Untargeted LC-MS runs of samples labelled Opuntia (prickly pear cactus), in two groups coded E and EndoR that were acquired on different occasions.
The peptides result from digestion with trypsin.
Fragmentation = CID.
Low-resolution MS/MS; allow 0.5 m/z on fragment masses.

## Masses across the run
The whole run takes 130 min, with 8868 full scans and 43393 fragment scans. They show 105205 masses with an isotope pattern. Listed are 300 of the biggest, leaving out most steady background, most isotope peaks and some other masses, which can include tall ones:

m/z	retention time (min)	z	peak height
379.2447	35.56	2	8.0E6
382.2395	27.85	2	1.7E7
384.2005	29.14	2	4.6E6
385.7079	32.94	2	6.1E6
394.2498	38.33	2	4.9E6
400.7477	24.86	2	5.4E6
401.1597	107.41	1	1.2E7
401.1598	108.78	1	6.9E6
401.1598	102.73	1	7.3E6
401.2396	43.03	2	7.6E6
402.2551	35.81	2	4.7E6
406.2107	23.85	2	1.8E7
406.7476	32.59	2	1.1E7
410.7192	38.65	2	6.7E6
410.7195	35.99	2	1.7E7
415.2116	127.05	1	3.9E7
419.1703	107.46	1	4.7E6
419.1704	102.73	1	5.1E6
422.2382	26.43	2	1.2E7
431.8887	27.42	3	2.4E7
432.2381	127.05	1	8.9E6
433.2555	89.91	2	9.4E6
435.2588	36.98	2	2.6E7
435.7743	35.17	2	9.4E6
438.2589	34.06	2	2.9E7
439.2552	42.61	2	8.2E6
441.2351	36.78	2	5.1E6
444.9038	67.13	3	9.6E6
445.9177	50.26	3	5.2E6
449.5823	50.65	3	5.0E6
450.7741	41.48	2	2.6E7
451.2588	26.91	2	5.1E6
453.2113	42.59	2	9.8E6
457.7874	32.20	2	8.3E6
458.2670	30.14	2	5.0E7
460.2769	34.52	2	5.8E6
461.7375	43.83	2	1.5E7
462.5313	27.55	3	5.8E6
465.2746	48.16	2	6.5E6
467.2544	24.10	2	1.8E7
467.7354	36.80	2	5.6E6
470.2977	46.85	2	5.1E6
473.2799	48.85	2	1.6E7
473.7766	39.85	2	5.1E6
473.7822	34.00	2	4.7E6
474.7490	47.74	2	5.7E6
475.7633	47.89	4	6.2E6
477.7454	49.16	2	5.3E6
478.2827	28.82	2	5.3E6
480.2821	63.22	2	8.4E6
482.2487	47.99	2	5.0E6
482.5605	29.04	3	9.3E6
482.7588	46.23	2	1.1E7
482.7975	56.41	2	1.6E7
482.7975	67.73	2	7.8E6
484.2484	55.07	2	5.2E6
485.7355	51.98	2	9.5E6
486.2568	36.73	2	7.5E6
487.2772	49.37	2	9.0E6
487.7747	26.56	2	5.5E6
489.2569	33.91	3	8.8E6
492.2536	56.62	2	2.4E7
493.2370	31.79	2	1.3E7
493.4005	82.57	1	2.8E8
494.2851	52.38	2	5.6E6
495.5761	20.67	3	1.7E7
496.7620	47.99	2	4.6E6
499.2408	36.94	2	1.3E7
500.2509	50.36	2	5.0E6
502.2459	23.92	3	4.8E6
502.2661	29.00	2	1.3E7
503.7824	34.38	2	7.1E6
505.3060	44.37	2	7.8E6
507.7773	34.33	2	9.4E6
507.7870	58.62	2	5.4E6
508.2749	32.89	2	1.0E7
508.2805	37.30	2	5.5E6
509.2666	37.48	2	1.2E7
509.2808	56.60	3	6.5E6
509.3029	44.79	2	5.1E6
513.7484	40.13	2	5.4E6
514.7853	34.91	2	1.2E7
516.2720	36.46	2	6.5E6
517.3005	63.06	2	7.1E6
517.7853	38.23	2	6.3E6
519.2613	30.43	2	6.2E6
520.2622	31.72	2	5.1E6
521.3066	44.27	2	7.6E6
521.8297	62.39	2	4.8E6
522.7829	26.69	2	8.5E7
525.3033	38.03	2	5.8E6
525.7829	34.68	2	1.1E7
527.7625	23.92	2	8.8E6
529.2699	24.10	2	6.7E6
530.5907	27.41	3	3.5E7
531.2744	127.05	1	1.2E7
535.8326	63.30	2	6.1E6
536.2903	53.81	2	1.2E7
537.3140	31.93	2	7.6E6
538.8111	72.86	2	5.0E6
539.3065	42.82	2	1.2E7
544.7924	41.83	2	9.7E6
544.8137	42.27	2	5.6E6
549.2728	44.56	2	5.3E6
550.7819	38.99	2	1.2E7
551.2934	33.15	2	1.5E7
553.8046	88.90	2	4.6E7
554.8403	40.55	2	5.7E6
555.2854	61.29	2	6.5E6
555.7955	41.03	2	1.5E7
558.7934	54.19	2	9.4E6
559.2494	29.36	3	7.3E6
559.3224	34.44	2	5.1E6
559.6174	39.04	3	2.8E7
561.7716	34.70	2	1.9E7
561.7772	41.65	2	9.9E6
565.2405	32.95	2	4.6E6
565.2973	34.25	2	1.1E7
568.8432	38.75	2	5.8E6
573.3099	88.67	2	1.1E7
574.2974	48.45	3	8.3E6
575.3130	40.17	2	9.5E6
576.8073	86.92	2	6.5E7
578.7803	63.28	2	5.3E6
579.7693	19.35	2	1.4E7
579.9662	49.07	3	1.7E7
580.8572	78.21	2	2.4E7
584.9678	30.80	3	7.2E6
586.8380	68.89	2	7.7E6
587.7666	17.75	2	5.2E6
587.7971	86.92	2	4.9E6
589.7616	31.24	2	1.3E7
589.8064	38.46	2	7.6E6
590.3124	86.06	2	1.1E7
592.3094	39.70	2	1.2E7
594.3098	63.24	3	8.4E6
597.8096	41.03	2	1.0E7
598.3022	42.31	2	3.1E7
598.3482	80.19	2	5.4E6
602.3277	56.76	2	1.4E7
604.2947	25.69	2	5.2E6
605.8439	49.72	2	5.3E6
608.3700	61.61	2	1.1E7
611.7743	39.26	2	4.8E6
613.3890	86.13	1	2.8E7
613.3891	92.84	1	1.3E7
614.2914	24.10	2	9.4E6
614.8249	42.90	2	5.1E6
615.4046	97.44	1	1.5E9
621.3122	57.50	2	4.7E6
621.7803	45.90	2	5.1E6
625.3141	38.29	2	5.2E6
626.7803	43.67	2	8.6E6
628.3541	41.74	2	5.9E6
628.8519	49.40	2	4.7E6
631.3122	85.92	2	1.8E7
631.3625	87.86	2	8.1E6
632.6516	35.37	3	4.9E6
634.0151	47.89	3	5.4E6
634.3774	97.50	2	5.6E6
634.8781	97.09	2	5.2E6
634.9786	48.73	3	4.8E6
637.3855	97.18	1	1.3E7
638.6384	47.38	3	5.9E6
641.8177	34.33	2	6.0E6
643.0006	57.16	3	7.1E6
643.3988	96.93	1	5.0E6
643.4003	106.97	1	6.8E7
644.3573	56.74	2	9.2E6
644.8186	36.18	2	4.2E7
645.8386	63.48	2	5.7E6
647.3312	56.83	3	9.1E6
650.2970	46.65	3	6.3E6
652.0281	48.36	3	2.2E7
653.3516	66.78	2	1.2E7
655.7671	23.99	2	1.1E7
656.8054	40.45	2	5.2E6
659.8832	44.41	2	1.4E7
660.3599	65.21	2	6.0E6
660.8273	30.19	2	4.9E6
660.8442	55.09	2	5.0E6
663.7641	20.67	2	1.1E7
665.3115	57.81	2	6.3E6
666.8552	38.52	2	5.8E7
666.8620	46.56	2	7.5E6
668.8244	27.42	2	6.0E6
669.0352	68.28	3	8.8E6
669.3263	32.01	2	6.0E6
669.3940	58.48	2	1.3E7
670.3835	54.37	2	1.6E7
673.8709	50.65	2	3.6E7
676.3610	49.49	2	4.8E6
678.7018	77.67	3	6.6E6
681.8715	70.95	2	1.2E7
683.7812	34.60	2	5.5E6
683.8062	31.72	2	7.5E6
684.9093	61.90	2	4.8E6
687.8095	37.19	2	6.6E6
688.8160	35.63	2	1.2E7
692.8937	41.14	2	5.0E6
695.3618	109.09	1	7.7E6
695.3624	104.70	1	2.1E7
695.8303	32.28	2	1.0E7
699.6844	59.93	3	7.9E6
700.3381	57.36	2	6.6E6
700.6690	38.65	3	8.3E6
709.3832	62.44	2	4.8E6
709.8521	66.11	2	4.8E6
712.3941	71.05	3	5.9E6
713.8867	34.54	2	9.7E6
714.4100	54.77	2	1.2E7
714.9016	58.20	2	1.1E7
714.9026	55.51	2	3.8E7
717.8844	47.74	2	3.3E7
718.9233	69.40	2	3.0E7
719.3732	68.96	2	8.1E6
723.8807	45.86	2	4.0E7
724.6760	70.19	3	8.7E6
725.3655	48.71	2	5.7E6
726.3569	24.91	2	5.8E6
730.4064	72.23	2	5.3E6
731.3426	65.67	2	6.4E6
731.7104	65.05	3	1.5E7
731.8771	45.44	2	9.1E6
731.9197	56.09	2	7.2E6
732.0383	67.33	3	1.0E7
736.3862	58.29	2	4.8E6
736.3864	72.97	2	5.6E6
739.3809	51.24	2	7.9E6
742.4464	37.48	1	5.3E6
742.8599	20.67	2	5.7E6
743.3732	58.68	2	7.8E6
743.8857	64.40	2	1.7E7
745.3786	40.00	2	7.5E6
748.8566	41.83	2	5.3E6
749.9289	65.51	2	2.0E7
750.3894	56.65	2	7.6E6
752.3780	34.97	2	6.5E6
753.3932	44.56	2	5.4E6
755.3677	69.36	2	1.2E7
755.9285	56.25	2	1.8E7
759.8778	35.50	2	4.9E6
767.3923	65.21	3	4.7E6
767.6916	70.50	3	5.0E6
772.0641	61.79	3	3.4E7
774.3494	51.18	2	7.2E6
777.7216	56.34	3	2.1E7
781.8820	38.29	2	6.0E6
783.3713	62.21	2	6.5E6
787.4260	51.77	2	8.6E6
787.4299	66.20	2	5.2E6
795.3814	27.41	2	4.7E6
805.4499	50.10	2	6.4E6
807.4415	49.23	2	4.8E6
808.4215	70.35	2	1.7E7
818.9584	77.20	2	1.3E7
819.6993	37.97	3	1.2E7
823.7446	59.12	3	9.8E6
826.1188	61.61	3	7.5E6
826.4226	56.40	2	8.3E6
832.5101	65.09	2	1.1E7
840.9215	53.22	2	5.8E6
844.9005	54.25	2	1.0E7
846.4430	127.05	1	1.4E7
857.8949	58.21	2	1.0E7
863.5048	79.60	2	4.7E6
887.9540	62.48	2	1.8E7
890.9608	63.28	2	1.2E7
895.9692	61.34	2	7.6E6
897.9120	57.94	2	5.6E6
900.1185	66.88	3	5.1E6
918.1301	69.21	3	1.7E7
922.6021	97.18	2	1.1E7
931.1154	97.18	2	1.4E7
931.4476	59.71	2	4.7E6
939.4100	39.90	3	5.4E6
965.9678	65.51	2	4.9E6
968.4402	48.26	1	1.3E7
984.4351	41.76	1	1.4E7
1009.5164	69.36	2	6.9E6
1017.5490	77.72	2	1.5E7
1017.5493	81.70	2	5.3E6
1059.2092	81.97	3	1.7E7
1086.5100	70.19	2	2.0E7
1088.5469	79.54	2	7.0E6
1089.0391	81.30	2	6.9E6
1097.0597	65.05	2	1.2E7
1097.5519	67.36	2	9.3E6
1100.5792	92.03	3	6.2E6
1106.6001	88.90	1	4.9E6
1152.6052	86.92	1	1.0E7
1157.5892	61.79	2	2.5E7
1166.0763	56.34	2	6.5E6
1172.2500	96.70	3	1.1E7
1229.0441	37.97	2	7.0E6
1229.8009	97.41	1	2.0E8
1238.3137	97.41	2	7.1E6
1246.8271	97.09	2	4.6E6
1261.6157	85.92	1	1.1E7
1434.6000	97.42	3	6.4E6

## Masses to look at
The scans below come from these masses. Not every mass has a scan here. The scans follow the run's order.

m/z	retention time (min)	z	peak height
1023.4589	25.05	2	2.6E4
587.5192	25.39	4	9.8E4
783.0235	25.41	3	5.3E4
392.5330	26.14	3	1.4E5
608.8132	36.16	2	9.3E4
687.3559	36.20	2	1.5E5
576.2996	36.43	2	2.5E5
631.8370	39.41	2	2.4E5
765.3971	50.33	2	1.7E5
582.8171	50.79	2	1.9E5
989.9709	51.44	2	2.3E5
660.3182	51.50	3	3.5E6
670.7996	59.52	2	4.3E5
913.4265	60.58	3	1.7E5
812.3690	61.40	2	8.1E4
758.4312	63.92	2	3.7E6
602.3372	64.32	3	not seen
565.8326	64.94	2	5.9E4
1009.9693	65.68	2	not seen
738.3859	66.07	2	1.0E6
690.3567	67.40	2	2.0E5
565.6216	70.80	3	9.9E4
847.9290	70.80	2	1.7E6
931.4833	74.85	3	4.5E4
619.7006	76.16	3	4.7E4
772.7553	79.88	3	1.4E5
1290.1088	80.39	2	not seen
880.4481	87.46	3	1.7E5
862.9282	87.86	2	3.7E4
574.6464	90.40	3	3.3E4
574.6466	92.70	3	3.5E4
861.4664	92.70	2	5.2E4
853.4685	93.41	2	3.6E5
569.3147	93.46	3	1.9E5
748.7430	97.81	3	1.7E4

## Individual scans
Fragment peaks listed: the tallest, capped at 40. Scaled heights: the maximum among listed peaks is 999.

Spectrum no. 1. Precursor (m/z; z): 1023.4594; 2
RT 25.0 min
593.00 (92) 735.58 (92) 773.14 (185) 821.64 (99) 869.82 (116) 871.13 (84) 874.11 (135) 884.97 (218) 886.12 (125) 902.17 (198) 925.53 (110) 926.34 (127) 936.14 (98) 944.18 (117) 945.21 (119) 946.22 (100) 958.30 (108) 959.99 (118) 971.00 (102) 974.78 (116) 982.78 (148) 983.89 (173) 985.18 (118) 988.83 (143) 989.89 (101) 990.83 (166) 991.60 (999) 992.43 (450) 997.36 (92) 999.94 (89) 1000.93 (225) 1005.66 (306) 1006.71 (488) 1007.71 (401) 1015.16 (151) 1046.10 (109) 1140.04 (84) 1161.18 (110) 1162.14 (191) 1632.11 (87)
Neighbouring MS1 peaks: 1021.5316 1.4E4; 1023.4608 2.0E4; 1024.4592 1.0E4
First choice: GGEHEM(ox)EVDTATSAAQTPAK (moderate); else GGEHEM(ox)EVDTATSAVQPSGK (very weak)
Fragment matches for the first candidate:
* 773.14 = y8+
* 874.11 = y9+
* 884.97 = b8+
* 886.12 = b8+ isotope
* 945.21 = y10+
* 999.94 = b9+
* 1046.10 = y11+
* 1161.18 = y12+

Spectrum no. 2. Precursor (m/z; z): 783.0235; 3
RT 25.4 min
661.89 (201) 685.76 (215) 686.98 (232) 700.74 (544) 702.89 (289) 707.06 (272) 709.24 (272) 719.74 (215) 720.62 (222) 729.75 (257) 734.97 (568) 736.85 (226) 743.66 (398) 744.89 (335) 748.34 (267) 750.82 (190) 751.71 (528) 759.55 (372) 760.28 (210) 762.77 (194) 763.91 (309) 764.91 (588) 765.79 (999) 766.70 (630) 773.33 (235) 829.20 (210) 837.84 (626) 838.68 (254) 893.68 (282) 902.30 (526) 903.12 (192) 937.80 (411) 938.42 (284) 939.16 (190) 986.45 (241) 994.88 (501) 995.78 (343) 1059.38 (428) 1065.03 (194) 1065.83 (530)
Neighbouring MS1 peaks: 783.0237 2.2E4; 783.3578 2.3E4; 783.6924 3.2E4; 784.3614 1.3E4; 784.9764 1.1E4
First choice: NDENAEGEDGKVEAIDEKGEAK (strong)
Fragment matches:
* 729.75 = b14++
* 837.84 = y16++
* 902.30 = y17++
* 937.80 = y18++
* 994.88 = y19++
* 1059.38 = y20++
* 1065.83 = b20++

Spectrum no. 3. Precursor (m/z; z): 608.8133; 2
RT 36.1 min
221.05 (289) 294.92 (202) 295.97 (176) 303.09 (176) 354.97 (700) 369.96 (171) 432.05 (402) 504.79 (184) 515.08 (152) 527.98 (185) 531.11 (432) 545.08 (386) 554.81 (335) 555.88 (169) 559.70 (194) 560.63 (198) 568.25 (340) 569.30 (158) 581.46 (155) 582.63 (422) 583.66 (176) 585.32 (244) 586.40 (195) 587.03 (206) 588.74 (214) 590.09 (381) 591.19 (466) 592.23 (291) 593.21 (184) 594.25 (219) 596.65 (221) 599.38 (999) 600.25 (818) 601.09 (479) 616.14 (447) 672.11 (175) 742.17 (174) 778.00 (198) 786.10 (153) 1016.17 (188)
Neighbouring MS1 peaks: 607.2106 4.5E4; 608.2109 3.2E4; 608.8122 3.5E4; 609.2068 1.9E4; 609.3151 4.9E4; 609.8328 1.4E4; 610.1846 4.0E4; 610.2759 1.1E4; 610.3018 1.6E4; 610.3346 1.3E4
First choice: ISADDVALEQR (very strong)
Fragment matches:
* 303.09 = y2+
* 432.05 = y3+
* 545.08 = y4+
* 599.38 = precursor-H2O++
* 616.14 = y5+
* 672.11 = b7+
* 1016.17 = y9+

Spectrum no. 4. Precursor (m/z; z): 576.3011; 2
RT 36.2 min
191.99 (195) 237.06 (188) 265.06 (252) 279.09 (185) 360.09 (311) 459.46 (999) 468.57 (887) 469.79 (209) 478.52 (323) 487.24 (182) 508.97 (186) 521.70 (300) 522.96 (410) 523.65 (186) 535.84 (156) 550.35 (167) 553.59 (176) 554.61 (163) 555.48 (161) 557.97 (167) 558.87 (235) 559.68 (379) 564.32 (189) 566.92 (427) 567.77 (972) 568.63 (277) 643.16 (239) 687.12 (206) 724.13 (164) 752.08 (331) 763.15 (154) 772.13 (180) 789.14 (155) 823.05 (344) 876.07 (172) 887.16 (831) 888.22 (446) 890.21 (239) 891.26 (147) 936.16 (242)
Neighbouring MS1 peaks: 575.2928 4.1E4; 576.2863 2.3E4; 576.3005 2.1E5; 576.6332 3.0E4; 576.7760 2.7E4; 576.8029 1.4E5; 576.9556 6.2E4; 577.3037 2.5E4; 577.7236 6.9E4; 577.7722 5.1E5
First choice: YTDEALVAAAK (very strong)
Fragment matches:
* 237.06 = a2+
* 265.06 = b2+
* 360.09 = y4+
* 459.46 = y5+
* 508.97 = b4+
* 566.92 = precursor-H2O++
* 643.16 = y7+
* 772.13 = y8+
* 887.16 = y9+
* 888.22 = y9+ isotope

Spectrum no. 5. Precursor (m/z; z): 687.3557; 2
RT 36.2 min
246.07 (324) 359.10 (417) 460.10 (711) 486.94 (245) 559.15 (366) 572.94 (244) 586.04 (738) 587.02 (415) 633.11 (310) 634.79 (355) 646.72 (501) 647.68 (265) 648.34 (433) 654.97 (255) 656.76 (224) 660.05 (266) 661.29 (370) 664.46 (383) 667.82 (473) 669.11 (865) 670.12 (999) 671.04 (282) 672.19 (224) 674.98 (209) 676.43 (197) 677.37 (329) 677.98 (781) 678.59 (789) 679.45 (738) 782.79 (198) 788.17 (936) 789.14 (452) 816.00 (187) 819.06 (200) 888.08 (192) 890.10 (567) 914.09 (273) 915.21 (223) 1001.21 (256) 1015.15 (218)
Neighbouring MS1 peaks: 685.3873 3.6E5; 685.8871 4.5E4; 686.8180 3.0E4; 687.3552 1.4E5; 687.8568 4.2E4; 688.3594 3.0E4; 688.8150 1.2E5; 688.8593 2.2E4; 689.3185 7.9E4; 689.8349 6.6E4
First choice: DQENVTQVTIAR (very strong)
Fragment matches:
* 246.07 = y2+
* 359.10 = y3+
* 460.10 = y4+
* 486.94 = b4+
* 559.15 = y5+
* 586.04 = b5+
* 669.11 = b6-H2O+
* 677.98 = precursor-H2O++
* 788.17 = y7+
* 789.14 = y7+ isotope
* 1015.15 = b9+

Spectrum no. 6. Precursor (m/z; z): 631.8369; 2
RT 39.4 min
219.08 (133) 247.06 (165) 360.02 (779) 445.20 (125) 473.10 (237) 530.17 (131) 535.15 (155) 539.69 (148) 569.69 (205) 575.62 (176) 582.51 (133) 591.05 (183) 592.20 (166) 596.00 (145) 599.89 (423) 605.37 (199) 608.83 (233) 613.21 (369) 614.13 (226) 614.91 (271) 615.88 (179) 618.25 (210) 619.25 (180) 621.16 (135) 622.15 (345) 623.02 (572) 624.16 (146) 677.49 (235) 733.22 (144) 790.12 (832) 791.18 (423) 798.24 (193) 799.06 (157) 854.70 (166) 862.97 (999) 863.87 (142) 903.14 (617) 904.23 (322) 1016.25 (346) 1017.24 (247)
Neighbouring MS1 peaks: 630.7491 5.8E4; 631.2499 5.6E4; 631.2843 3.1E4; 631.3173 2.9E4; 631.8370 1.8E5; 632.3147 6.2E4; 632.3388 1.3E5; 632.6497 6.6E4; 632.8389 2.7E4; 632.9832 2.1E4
First choice: M(ox)VILGEEVAASK (very weak)
Fragment matches:
* 219.08 = a2+
* 247.06 = b2+
* 360.02 = b3+
* 445.20 = a4+
* 473.10 = b4+
* 530.17 = b5+
* 623.02 = precursor-H2O++
* 733.22 = y7+
* 790.12 = y8+
* 791.18 = y8+ isotope
* 903.14 = y9+
* 904.23 = y9+ isotope
* 1016.25 = y10+
* 1017.24 = y10+ isotope

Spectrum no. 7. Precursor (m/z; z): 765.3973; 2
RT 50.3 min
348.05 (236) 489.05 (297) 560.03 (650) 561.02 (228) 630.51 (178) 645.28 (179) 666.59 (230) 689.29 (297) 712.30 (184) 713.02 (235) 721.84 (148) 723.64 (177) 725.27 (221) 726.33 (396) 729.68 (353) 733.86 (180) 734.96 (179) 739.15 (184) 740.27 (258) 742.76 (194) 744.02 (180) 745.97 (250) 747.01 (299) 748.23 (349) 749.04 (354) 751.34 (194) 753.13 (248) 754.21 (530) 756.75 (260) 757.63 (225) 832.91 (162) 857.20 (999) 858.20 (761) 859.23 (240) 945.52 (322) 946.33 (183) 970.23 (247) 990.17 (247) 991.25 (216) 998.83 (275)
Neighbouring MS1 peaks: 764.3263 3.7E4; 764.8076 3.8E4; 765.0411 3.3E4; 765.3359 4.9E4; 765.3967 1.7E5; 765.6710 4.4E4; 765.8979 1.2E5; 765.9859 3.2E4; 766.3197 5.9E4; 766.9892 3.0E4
First choice: not identified

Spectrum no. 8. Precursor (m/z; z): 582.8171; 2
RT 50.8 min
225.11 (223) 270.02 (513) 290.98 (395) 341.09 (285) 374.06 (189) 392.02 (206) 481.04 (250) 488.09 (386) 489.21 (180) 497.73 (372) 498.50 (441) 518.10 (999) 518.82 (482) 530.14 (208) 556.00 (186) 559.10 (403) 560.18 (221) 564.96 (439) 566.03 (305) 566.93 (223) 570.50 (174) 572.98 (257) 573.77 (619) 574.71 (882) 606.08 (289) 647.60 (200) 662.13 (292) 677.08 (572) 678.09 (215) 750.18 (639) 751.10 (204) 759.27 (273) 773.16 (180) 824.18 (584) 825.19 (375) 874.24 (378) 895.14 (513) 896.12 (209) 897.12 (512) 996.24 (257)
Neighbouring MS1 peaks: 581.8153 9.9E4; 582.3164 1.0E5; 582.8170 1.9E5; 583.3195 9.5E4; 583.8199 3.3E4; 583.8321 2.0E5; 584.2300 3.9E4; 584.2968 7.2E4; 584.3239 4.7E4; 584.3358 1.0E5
First choice: GLVAFADVTSGK (very strong)
Fragment matches:
* 270.02 = b3+
* 290.98 = y3+
* 341.09 = b4+
* 374.06 = y4-H2O+
* 392.02 = y4+
* 488.09 = b5+
* 497.73 = y10++
* 559.10 = b6+
* 573.77 = precursor-H2O++
* 606.08 = y6+
* 677.08 = y7+
* 678.09 = y7+ isotope
* 773.16 = b8+
* 824.18 = y8+
* 825.19 = y8+ isotope
* 874.24 = b9+
* 895.14 = y9+
* 896.12 = y9+ isotope

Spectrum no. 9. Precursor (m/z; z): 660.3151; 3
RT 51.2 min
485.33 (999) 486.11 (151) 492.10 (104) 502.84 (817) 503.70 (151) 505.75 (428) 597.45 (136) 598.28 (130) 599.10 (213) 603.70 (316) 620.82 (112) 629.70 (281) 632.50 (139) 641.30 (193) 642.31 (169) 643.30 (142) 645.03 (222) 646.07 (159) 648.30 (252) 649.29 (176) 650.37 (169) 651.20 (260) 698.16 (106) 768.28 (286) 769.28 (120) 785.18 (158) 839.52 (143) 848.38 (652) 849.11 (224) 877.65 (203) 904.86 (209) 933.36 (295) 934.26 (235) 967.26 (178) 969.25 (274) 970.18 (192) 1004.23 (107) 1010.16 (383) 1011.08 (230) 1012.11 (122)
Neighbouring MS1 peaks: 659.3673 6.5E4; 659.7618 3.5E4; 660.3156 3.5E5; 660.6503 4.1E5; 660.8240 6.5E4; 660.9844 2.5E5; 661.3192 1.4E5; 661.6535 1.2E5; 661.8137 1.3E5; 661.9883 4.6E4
First choice: LGIC(cam)GEHGGEPSSVAFFSK (strong)
Fragment matches:
* 485.33 = y9++
* 505.75 = b10++
* 599.10 = y5+
* 603.70 = y17+++
* 641.30 = b13++
* 698.16 = y6+
* 768.28 = y15++ or y7-NH3+
* 785.18 = y7+
* 848.38 = y16++
* 904.86 = y17++
* 933.36 = y18++
* 969.25 = y9+
* 970.18 = y9+ isotope
* 1010.16 = b10+
* 1011.08 = b10+ isotope

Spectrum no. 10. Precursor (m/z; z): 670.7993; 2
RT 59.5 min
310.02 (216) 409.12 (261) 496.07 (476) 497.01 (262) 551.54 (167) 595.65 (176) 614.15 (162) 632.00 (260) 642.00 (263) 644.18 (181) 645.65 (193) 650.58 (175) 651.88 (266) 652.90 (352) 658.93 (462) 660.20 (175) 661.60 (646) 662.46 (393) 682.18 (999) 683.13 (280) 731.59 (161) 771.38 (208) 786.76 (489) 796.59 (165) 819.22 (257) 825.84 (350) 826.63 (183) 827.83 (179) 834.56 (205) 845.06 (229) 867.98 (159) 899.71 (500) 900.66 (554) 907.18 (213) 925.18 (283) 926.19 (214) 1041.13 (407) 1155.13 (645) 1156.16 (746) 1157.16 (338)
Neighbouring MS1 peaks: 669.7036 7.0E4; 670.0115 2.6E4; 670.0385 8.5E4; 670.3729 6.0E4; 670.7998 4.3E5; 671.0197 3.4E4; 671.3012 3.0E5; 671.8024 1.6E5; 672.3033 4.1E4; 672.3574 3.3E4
First choice: NADDGWWSVYK (very strong)
Fragment matches:
* 310.02 = y2+
* 409.12 = y3+
* 496.07 = y4+
* 642.00 = b6-NH3+
* 658.93 = b6+
* 661.60 = precursor-H2O++
* 682.18 = y5+
* 683.13 = y5+ isotope
* 845.06 = b7+
* 867.98 = y6+
* 907.18 = y7-H2O+
* 925.18 = y7+
* 926.19 = y7+ isotope
* 1155.13 = y9+

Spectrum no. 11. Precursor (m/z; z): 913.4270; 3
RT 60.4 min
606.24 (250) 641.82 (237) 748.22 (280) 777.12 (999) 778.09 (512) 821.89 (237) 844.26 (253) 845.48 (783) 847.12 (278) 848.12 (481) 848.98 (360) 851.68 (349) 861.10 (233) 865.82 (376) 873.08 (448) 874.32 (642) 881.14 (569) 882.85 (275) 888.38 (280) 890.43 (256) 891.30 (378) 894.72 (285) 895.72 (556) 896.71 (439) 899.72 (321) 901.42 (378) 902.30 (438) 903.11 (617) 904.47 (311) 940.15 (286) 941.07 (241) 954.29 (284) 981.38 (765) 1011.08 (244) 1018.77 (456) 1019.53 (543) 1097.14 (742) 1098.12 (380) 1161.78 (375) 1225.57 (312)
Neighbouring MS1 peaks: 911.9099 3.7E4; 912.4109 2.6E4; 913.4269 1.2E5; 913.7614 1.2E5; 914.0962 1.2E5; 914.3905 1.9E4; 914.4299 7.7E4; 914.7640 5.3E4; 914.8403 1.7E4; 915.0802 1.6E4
First choice: VSTEEGVEVIM(ox)EHEAAAYPFTQER (strong)
Fragment matches:
* 641.82 = y11++
* 851.68 = y22+++
* 899.72 = b17++
* 954.29 = y16++
* 981.38 = b18++
* 1018.77 = y17++
* 1097.14 = y19++
* 1161.78 = y20++

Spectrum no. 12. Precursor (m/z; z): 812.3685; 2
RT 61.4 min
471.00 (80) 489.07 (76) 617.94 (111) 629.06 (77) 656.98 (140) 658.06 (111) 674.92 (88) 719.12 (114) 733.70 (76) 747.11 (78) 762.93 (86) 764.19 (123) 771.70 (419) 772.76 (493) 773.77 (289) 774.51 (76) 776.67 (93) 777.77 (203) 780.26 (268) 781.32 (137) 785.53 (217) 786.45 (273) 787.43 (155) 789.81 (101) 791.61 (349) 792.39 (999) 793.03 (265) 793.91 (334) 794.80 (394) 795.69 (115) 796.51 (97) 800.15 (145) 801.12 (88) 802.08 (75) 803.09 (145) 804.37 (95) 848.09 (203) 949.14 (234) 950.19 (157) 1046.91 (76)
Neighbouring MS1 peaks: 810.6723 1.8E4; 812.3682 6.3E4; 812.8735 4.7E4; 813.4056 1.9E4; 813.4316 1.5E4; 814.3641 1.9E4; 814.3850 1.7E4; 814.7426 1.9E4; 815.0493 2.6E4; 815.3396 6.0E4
First choice: EPDFWTETENSIR (strong)
Fragment matches:
* 471.00 = b4-H2O+ or y4-H2O+
* 617.94 = y5+
* 656.98 = b5-H2O+
* 674.92 = b5+
* 719.12 = y6+
* 803.09 = precursor-H2O++
* 848.09 = y7+
* 949.14 = y8+
* 950.19 = y8+ isotope

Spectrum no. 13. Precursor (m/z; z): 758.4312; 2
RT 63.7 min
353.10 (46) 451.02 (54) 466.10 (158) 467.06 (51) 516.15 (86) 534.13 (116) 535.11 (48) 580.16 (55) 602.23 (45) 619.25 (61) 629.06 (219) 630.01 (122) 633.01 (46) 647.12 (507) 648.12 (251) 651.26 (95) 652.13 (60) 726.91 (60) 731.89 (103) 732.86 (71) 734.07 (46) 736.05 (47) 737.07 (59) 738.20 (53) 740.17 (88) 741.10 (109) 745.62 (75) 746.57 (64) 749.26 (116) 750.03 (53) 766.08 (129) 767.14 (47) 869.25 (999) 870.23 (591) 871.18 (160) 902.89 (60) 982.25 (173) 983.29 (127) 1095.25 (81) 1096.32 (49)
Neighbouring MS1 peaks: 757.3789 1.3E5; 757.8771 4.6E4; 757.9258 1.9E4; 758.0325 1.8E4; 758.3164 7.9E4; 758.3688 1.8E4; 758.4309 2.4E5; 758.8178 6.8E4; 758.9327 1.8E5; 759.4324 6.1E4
First choice: AYSVLIPDQGIALR (weak)
Fragment matches:
* 516.15 = b5-H2O+
* 534.13 = b5+
* 535.11 = b5+ isotope
* 619.25 = a6+
* 629.06 = b6-H2O+
* 647.12 = b6+
* 648.12 = b6+ isotope
* 749.26 = precursor-H2O++
* 869.25 = y8+
* 870.23 = y8+ isotope
* 982.25 = y9+
* 983.29 = y9+ isotope
* 1095.25 = y10+
* 1096.32 = y10+ isotope

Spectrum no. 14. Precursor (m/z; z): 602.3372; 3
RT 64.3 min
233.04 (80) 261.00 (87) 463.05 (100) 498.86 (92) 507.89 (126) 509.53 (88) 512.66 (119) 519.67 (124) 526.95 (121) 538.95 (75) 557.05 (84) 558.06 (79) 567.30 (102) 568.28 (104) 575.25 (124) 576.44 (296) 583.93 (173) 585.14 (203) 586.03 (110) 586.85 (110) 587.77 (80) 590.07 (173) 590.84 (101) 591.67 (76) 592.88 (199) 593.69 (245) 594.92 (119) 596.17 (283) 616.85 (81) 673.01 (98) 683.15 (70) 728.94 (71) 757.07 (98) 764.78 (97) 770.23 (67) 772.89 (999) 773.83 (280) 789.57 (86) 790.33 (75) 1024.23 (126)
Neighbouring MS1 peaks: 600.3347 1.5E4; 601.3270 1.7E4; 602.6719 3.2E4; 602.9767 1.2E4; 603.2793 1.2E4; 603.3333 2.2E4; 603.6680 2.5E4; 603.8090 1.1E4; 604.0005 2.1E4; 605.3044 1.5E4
First choice: FLSLRPGFNDAVLLDK (moderate)
Fragment matches:
* 233.04 = a2+
* 261.00 = b2+
* 507.89 = b9-H2O++
* 673.01 = y12++
* 772.89 = y14++ or b14++

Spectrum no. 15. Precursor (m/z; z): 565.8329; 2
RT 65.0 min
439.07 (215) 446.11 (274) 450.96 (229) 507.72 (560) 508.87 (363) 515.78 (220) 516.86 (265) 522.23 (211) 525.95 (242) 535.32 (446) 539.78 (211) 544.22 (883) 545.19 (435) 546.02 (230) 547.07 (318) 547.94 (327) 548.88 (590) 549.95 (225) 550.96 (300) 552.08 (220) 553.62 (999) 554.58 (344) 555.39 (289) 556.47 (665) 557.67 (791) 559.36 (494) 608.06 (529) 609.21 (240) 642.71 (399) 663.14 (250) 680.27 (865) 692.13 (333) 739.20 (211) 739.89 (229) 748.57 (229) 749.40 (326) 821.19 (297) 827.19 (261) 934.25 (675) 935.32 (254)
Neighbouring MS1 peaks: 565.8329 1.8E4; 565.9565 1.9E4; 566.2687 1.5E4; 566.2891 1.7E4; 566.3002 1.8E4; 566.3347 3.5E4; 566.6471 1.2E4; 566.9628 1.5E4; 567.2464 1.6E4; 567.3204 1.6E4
First choice: PVLEFVSALR (very strong)
Fragment matches:
* 439.07 = b4+
* 446.11 = y4+
* 556.47 = precursor-H2O++
* 692.13 = y6+
* 821.19 = y7+
* 934.25 = y8+
* 935.32 = y8+ isotope

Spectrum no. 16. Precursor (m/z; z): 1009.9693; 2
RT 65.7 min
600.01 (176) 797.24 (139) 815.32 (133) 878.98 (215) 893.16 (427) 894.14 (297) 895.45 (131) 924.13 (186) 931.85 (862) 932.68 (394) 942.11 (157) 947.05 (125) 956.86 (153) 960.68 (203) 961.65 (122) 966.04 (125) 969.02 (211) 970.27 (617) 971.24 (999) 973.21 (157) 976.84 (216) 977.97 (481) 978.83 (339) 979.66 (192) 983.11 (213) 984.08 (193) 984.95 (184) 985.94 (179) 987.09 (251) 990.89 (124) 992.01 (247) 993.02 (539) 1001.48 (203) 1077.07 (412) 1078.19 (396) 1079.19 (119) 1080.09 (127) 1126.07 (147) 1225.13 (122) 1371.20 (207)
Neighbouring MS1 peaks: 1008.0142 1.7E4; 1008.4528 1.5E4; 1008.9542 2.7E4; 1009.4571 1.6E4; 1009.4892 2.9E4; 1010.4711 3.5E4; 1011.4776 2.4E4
First choice: SGLGGFEFM(ox)PSPPPTYYR (weak)
Fragment matches:
* 893.16 = y7+
* 894.14 = y7+ isotope
* 924.13 = b9-H2O+
* 942.11 = b9+
* 966.04 = y17++
* 1077.07 = y9+
* 1126.07 = b11+
* 1371.20 = y11+

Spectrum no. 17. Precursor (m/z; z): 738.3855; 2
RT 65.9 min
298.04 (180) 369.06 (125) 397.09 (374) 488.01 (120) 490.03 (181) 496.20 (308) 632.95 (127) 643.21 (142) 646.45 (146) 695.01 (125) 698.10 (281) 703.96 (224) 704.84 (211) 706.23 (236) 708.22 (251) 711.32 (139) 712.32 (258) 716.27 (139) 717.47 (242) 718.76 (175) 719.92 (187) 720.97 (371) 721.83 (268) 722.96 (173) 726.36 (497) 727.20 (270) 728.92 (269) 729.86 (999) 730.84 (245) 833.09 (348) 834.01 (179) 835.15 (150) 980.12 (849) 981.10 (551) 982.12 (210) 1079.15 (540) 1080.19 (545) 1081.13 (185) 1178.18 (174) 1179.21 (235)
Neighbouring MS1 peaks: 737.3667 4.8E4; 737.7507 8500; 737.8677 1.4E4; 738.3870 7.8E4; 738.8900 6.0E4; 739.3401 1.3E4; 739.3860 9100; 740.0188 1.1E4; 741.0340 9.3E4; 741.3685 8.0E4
First choice: SPIVVFEDVDLDK (strong)
Fragment matches:
* 298.04 = b3+
* 369.06 = a4+
* 397.09 = b4+
* 490.03 = y4+
* 496.20 = b5+
* 643.21 = b6+
* 703.96 = y6+
* 728.92 = precursor-H2O++
* 833.09 = y7+
* 834.01 = y7+ isotope
* 980.12 = y8+
* 981.10 = y8+ isotope
* 1079.15 = y9+
* 1178.18 = y10+

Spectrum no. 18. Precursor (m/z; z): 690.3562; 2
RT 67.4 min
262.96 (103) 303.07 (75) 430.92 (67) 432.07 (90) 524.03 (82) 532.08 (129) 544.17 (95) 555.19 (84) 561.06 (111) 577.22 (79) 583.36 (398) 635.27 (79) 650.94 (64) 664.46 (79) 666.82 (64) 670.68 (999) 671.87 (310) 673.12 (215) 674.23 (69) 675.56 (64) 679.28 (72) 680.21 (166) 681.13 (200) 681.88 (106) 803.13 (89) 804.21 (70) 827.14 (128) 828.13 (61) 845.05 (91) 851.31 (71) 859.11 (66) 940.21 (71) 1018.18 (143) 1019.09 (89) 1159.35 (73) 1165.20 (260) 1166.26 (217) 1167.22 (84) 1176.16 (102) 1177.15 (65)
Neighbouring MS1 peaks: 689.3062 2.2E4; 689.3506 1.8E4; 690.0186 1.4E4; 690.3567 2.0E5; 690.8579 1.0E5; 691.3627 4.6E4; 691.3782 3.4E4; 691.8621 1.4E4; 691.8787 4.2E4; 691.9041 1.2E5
First choice: TIFSQLEEEVGK (very strong)
Fragment matches:
* 303.07 = y3+
* 430.92 = b4-H2O+
* 432.07 = y4+
* 561.06 = y5+
* 577.22 = b5+
* 583.36 = y10++
* 673.12 = b6-NH3+ or y6-NH3+
* 681.13 = precursor-H2O++
* 803.13 = y7+
* 1018.18 = y9+
* 1019.09 = y9+ isotope
* 1159.35 = b10-NH3+
* 1165.20 = y10+
* 1166.26 = y10+ isotope
* 1176.16 = b10+
* 1177.15 = b10+ isotope

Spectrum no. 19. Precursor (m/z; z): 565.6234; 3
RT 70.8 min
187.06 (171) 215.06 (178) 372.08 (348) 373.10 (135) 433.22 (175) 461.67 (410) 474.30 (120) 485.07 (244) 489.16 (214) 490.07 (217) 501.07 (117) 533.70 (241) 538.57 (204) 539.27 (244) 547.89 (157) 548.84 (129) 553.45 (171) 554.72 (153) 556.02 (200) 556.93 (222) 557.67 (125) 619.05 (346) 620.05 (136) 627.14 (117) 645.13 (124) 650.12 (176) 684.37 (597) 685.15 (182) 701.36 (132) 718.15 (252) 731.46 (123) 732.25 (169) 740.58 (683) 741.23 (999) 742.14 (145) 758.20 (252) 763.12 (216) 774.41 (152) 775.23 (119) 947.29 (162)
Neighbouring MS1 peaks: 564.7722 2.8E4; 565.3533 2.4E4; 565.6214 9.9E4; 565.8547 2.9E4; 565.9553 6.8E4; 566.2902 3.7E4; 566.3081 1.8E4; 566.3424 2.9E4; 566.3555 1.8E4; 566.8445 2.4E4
First choice: DVLDGSSVGFVETLEK (very strong)
Fragment matches:
* 187.06 = a2+
* 215.06 = b2+
* 372.08 = y3-NH3+
* 433.22 = y7++
* 461.67 = y8++
* 489.16 = b10++
* 490.07 = y4+
* 538.57 = b11++
* 554.72 = y10++
* 619.05 = y5+
* 620.05 = y5+ isotope
* 627.14 = y12++
* 684.37 = y13++
* 718.15 = y6+
* 741.23 = y14++

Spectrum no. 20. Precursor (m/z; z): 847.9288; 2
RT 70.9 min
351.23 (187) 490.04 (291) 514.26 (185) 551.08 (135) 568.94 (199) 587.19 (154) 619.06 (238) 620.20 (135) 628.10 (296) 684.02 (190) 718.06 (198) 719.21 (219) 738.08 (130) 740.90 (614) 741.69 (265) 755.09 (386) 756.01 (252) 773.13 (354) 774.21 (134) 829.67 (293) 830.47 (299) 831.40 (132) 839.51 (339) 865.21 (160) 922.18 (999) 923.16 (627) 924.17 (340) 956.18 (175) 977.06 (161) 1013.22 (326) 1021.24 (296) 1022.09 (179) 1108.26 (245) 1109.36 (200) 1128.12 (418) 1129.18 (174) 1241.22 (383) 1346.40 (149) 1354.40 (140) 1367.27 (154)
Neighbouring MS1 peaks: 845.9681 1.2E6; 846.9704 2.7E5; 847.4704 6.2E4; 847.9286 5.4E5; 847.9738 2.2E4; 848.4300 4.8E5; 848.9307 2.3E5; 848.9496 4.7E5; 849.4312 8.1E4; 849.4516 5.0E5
Same neutral mass as scan 19, in a different charge state and at about the same time. Shared peaks include scan 19's y4+, y5+, y6+, y13++ and y14++.
First choice: DVLDGSSVGFVETLEK (very strong)
Fragment matches:
* 490.04 = y4+
* 568.94 = b6-H2O+
* 587.19 = b6+
* 619.06 = y5+
* 684.02 = y13++
* 718.06 = y6+
* 740.90 = y14++
* 755.09 = b8-H2O+
* 773.13 = b8+
* 774.21 = b8+ isotope
* 839.51 = precursor-NH3++
* 865.21 = y7+
* 922.18 = y8+
* 923.16 = y8+ isotope
* 977.06 = b10+
* 1021.24 = y9+
* 1022.09 = y9+ isotope
* 1108.26 = y10+
* 1109.36 = y10+ isotope
* 1367.27 = y13+

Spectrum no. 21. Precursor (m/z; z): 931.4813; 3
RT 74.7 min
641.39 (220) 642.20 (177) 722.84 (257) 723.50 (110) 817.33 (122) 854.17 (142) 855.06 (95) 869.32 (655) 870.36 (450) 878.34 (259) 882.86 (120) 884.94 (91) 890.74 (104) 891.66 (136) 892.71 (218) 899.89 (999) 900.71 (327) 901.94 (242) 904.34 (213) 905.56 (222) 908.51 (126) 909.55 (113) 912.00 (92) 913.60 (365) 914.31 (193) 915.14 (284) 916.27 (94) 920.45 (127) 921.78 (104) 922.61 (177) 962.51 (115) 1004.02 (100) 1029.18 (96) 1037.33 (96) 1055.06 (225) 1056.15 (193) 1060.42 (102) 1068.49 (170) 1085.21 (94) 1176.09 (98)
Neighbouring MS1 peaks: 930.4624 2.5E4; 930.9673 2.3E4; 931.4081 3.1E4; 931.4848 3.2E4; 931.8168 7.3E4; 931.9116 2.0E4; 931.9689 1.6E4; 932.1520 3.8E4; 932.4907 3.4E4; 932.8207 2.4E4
First choice: ALQTEDPNWPPVYPVGPIIQSAQSGK (weak)
Fragment matches:
* 641.39 = y13++ or b6-NH3+
* 722.84 = y14++
* 869.32 = b8+
* 870.36 = b8+ isotope
* 882.86 = b16++
* 922.61 = b17-H2O++
* 962.51 = y18++
* 1068.49 = y20++ or y11-NH3+

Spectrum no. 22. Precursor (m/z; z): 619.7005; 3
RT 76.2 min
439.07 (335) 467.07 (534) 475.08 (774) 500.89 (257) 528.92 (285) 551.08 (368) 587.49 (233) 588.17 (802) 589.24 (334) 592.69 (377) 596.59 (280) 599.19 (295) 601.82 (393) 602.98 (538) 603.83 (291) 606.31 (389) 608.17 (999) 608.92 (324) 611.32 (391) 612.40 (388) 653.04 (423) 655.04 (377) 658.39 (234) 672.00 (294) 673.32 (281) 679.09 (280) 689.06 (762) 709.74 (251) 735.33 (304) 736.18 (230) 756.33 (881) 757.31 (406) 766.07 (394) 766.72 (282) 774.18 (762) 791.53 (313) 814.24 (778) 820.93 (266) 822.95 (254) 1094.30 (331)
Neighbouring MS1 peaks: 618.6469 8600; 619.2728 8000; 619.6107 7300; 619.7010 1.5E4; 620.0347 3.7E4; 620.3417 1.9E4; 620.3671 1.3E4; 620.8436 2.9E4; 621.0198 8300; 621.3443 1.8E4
First choice: VLLLSYIGGATNPGILQK (moderate)
Fragment matches:
* 439.07 = b4+
* 500.89 = y4+
* 592.69 = b12-H2O++
* 601.82 = b12++
* 655.04 = y6+
* 679.09 = b14++
* 689.06 = b6+
* 709.74 = y14++
* 735.33 = b15++
* 766.07 = y15++
* 791.53 = b16++
* 822.95 = y16++

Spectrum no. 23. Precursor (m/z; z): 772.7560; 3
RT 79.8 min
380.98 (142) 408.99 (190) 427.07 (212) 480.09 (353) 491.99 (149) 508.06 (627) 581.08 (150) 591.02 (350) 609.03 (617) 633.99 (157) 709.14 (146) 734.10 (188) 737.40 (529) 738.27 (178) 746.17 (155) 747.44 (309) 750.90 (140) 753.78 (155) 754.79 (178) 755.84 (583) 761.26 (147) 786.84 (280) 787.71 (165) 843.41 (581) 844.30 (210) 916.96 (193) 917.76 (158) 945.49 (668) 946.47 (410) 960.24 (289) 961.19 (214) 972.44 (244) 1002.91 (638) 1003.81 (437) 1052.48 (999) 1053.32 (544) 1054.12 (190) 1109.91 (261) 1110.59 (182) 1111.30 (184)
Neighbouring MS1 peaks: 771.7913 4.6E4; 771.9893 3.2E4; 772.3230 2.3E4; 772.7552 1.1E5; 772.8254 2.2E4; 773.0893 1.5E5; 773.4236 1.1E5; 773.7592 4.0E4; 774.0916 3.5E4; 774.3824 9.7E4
First choice: PDVDGFLVGGASLKPEFVDIIK (very strong)
Fragment matches:
* 408.99 = b4-H2O+
* 427.07 = b4+
* 491.99 = y14+++
* 709.14 = y13++
* 734.10 = y6+
* 737.40 = y14++
* 786.84 = y15++
* 843.41 = y16++ or b8+
* 916.96 = y17++
* 945.49 = y18++
* 960.24 = y8+
* 961.19 = y8+ isotope
* 972.44 = b19++
* 1002.91 = y19++
* 1052.48 = y20++
* 1109.91 = y21++

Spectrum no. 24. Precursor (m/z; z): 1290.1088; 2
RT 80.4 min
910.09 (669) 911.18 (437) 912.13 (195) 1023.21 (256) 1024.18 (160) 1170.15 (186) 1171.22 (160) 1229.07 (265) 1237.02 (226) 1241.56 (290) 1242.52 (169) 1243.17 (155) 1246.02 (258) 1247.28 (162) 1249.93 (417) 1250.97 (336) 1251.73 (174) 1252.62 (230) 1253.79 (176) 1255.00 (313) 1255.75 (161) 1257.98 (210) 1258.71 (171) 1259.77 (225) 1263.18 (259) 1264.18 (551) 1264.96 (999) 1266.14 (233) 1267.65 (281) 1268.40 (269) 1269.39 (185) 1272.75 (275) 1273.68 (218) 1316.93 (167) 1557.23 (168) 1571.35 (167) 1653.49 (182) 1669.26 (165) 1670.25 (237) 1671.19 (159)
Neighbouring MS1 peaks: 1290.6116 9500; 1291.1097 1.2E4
First choice: AAEM(ox)ITQTFGETLFLPETEC(cam)FK (weak)
Fragment matches:
* 910.09 = y7+
* 911.18 = y7+ isotope
* 1023.21 = y8+
* 1024.18 = y8+ isotope
* 1170.15 = y9+
* 1171.22 = y9+ isotope
* 1255.00 = y21++

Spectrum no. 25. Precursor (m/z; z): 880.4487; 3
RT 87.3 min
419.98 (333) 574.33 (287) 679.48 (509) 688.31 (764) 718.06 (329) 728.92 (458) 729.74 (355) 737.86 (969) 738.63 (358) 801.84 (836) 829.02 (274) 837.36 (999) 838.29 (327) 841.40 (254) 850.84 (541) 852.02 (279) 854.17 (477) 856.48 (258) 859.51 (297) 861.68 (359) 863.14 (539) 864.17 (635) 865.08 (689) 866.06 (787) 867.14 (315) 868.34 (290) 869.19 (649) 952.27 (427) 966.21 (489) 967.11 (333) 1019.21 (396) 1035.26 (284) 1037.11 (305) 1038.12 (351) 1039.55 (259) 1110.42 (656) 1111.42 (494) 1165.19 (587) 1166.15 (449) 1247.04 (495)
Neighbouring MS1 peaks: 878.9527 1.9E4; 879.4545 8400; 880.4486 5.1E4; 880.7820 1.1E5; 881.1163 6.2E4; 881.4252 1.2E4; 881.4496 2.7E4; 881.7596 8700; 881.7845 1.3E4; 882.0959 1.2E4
First choice: VFTQPHYLQNFVQATFNALSADK (strong)
Fragment matches:
* 419.98 = y4+
* 574.33 = y11-H2O++ or y11-NH3++
* 688.31 = b11++
* 718.06 = y7+
* 737.86 = b12++
* 801.84 = b13++
* 829.02 = b14-NH3++
* 837.36 = b14++
* 841.40 = y22-H2O+++
* 865.08 = y8+
* 966.21 = y9+
* 967.11 = y9+ isotope
* 1037.11 = y10+
* 1110.42 = b19++
* 1165.19 = y11+
* 1166.15 = y11+ isotope
* 1247.04 = b22++

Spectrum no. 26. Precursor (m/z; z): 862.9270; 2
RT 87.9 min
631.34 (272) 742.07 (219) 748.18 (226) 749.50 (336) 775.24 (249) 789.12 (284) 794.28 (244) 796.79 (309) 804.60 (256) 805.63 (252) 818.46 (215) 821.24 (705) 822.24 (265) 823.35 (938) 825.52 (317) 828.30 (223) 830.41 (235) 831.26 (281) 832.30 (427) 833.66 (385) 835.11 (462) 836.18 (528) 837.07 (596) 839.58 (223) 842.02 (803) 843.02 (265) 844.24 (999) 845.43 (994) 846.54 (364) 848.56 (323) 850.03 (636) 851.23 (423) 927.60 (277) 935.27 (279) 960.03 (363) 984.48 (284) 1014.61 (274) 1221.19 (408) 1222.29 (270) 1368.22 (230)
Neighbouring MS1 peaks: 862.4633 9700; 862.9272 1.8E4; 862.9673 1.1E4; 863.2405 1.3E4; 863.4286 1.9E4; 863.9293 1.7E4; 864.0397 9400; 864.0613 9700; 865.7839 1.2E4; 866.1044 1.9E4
First choice: WGLFGDDIQWNFVK (weak)
Fragment matches:
* 821.24 = y6+
* 822.24 = y6+ isotope
* 1014.61 = b9-H2O+

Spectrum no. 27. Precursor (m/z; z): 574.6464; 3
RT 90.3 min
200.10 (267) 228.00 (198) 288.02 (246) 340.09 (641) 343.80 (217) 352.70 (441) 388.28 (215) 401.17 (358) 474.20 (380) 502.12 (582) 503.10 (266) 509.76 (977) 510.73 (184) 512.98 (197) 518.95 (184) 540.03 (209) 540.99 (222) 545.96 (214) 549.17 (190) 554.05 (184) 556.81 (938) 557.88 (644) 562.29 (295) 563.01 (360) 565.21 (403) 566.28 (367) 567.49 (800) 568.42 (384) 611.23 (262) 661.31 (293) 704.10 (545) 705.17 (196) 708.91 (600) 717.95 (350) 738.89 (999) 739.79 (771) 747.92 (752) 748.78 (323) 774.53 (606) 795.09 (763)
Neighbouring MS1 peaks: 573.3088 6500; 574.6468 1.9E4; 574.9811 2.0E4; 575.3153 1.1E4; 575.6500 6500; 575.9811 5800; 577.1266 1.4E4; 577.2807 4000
First choice: NIYQSLDLAW(ox)TLLR (moderate)
Fragment matches:
* 200.10 = a2+
* 228.00 = b2+
* 288.02 = y2+
* 352.70 = y5++
* 388.28 = y6++
* 401.17 = y3+
* 474.20 = b8++
* 502.12 = y4+ or y8++
* 509.76 = b9++
* 518.95 = b4+
* 611.23 = b10++
* 661.31 = b11++
* 704.10 = y5+
* 705.17 = y5+ isotope
* 708.91 = b12-H2O++
* 717.95 = b12++
* 747.92 = y12++
* 774.53 = b13++

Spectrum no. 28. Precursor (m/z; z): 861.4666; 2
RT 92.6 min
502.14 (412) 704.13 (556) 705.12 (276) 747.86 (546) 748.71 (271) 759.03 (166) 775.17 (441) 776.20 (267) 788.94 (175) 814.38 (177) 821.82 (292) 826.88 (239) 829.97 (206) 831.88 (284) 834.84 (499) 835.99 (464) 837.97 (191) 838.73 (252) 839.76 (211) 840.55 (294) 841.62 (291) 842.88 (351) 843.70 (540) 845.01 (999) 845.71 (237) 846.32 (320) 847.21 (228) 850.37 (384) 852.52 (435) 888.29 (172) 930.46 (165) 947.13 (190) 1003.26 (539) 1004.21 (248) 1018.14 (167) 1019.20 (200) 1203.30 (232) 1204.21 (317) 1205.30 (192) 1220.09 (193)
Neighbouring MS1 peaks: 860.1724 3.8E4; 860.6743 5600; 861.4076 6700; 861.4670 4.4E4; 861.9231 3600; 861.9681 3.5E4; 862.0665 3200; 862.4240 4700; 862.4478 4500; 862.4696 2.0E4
First choice: NIYQSLDLAW(ox)TLLR (moderate)
Fragment matches:
* 502.14 = y4+
* 704.13 = y5+
* 705.12 = y5+ isotope
* 747.86 = y12++
* 775.17 = y6+
* 776.20 = y6+ isotope
* 852.52 = precursor-H2O++
* 888.29 = y7+
* 947.13 = b8+
* 1003.26 = y8+
* 1004.21 = y8+ isotope
* 1018.14 = b9+
* 1203.30 = y10+ or b10-NH3+

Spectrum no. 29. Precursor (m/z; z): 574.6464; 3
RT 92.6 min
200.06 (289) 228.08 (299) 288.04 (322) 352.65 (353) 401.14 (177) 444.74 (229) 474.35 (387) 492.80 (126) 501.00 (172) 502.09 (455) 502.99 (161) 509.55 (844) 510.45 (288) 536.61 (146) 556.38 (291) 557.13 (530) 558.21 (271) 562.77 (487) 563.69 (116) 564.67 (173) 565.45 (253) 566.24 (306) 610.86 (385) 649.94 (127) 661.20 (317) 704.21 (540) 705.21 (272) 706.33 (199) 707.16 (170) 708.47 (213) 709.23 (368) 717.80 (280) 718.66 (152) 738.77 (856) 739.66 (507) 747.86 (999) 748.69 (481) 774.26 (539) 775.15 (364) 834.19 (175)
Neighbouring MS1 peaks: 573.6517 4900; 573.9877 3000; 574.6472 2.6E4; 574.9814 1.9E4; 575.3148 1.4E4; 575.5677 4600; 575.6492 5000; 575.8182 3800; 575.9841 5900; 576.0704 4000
First choice: NIYQSLDLAW(ox)TLLR (moderate)
Fragment matches:
* 200.06 = a2+
* 228.08 = b2+
* 288.04 = y2+
* 352.65 = y5++
* 401.14 = y3+
* 444.74 = y7++
* 474.35 = b8++
* 501.00 = b4-H2O+ or b9-H2O++
* 502.09 = y4+ or y8++
* 509.55 = b9++
* 610.86 = b10++
* 661.20 = b11++
* 704.21 = y5+
* 705.21 = y5+ isotope
* 717.80 = b12++
* 747.86 = y12++
* 774.26 = b13++
* 834.19 = b7+

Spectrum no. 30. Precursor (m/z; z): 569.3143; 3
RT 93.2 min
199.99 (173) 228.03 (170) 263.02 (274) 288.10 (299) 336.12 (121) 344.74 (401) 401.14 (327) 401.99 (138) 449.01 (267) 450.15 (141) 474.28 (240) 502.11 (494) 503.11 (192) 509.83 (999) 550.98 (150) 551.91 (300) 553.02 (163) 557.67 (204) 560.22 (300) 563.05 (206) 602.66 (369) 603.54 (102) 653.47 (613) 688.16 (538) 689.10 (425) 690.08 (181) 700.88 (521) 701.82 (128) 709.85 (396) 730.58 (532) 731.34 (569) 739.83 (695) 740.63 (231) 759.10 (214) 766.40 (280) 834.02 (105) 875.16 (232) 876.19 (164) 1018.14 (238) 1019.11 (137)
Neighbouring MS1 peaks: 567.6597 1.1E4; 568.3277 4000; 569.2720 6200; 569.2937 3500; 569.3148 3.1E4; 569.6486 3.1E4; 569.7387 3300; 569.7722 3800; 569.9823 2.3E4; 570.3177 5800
First choice: NIYQSLDLAWTLLR (very strong)
Fragment matches:
* 199.99 = a2+
* 228.03 = b2+
* 288.10 = y2+
* 344.74 = y5++
* 401.14 = y3+
* 474.28 = b8++
* 502.11 = y4+
* 503.11 = y4+ isotope
* 509.83 = b9++
* 550.98 = y9++
* 602.66 = b10++
* 653.47 = b11++
* 688.16 = y5+
* 700.88 = b12-H2O++
* 709.85 = b12++
* 739.83 = y12++
* 759.10 = y6+
* 766.40 = b13++
* 834.02 = b7+
* 1018.14 = b9+
* 1019.11 = b9+ isotope

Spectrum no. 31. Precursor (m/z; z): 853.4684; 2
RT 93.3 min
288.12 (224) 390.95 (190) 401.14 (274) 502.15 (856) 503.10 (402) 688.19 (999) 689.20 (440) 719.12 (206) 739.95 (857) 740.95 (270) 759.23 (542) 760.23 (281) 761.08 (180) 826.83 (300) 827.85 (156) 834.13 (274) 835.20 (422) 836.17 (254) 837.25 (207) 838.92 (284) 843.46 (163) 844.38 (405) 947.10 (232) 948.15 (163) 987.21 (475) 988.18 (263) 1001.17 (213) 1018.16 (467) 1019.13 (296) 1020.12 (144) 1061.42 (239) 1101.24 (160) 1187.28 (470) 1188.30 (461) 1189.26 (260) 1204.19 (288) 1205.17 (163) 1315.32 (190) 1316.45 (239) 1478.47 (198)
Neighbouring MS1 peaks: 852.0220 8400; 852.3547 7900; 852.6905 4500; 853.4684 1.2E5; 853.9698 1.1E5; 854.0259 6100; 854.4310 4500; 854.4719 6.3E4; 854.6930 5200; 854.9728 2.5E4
Same neutral mass as scan 30, at another charge and at about the same time. The peaks in common include scan 30's b7+, b9+, y2+, y3+, y4+, y5+, y6+ and y12++.
First choice: NIYQSLDLAWTLLR (very strong)
Fragment matches:
* 288.12 = y2+
* 390.95 = b3+
* 401.14 = y3+
* 502.15 = y4+
* 688.19 = y5+
* 689.20 = y5+ isotope
* 719.12 = b6+
* 739.95 = y12++
* 759.23 = y6+
* 760.23 = y6+ isotope
* 834.13 = b7+
* 844.38 = precursor-H2O++
* 947.10 = b8+
* 948.15 = b8+ isotope
* 987.21 = y8+
* 988.18 = y8+ isotope
* 1001.17 = b9-NH3+
* 1018.16 = b9+
* 1019.13 = b9+ isotope
* 1187.28 = y10+
* 1204.19 = b10+
* 1205.17 = b10+ isotope
* 1315.32 = y11+
* 1478.47 = y12+

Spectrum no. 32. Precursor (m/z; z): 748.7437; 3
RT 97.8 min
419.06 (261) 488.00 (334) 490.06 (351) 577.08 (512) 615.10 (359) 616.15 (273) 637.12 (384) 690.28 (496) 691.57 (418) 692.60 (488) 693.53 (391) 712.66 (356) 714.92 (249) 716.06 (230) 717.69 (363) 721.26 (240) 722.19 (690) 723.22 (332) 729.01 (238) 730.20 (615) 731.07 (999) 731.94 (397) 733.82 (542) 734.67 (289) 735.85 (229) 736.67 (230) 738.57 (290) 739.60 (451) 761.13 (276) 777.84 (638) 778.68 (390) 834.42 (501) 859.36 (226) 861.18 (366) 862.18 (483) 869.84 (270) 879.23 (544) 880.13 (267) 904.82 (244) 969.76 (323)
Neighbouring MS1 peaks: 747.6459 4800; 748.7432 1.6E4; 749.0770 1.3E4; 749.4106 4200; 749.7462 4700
First choice: LGFGLPYLPPAEEVAISALMR (strong)
Fragment matches:
* 419.06 = y3+
* 488.00 = b5+
* 490.06 = y4+
* 577.08 = y5+
* 690.28 = y6+
* 692.60 = b13++ or y13++
* 761.13 = y7+
* 777.84 = b15++
* 834.42 = b16++
* 861.18 = b8+
* 879.23 = y16++
* 969.76 = b19++

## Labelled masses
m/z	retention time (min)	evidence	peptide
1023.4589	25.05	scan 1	GGEHEM(ox)EVDTATSAAQTPAK (uncertain)
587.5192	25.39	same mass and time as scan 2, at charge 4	NDENAEGEDGKVEAIDEKGEAK
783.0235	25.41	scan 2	NDENAEGEDGKVEAIDEKGEAK
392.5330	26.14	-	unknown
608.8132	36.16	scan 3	ISADDVALEQR
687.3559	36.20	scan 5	DQENVTQVTIAR
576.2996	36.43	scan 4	YTDEALVAAAK
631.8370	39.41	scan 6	M(ox)VILGEEVAASK (only a guess)
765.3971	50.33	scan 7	unknown
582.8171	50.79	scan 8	GLVAFADVTSGK
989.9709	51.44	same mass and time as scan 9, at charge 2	LGIC(cam)GEHGGEPSSVAFFSK
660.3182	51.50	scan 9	LGIC(cam)GEHGGEPSSVAFFSK
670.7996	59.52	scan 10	NADDGWWSVYK
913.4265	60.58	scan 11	VSTEEGVEVIM(ox)EHEAAAYPFTQER
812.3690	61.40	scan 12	EPDFWTETENSIR
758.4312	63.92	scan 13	AYSVLIPDQGIALR (uncertain)
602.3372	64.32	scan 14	FLSLRPGFNDAVLLDK (uncertain)
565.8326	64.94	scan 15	PVLEFVSALR
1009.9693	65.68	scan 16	SGLGGFEFM(ox)PSPPPTYYR (uncertain)
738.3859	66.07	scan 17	SPIVVFEDVDLDK
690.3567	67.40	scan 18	TIFSQLEEEVGK
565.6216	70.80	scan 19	DVLDGSSVGFVETLEK
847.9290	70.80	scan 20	DVLDGSSVGFVETLEK
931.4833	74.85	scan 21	ALQTEDPNWPPVYPVGPIIQSAQSGK (uncertain)
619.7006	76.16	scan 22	VLLLSYIGGATNPGILQK (uncertain)
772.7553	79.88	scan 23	PDVDGFLVGGASLKPEFVDIIK
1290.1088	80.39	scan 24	AAEM(ox)ITQTFGETLFLPETEC(cam)FK (uncertain)
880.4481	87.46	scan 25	VFTQPHYLQNFVQATFNALSADK
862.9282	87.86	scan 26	WGLFGDDIQWNFVK (uncertain)
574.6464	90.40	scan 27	NIYQSLDLAW(ox)TLLR (uncertain)
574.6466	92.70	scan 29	NIYQSLDLAW(ox)TLLR (uncertain)
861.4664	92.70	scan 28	NIYQSLDLAW(ox)TLLR (uncertain)
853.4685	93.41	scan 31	NIYQSLDLAWTLLR
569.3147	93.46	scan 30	NIYQSLDLAWTLLR
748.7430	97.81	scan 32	LGFGLPYLPPAEEVAISALMR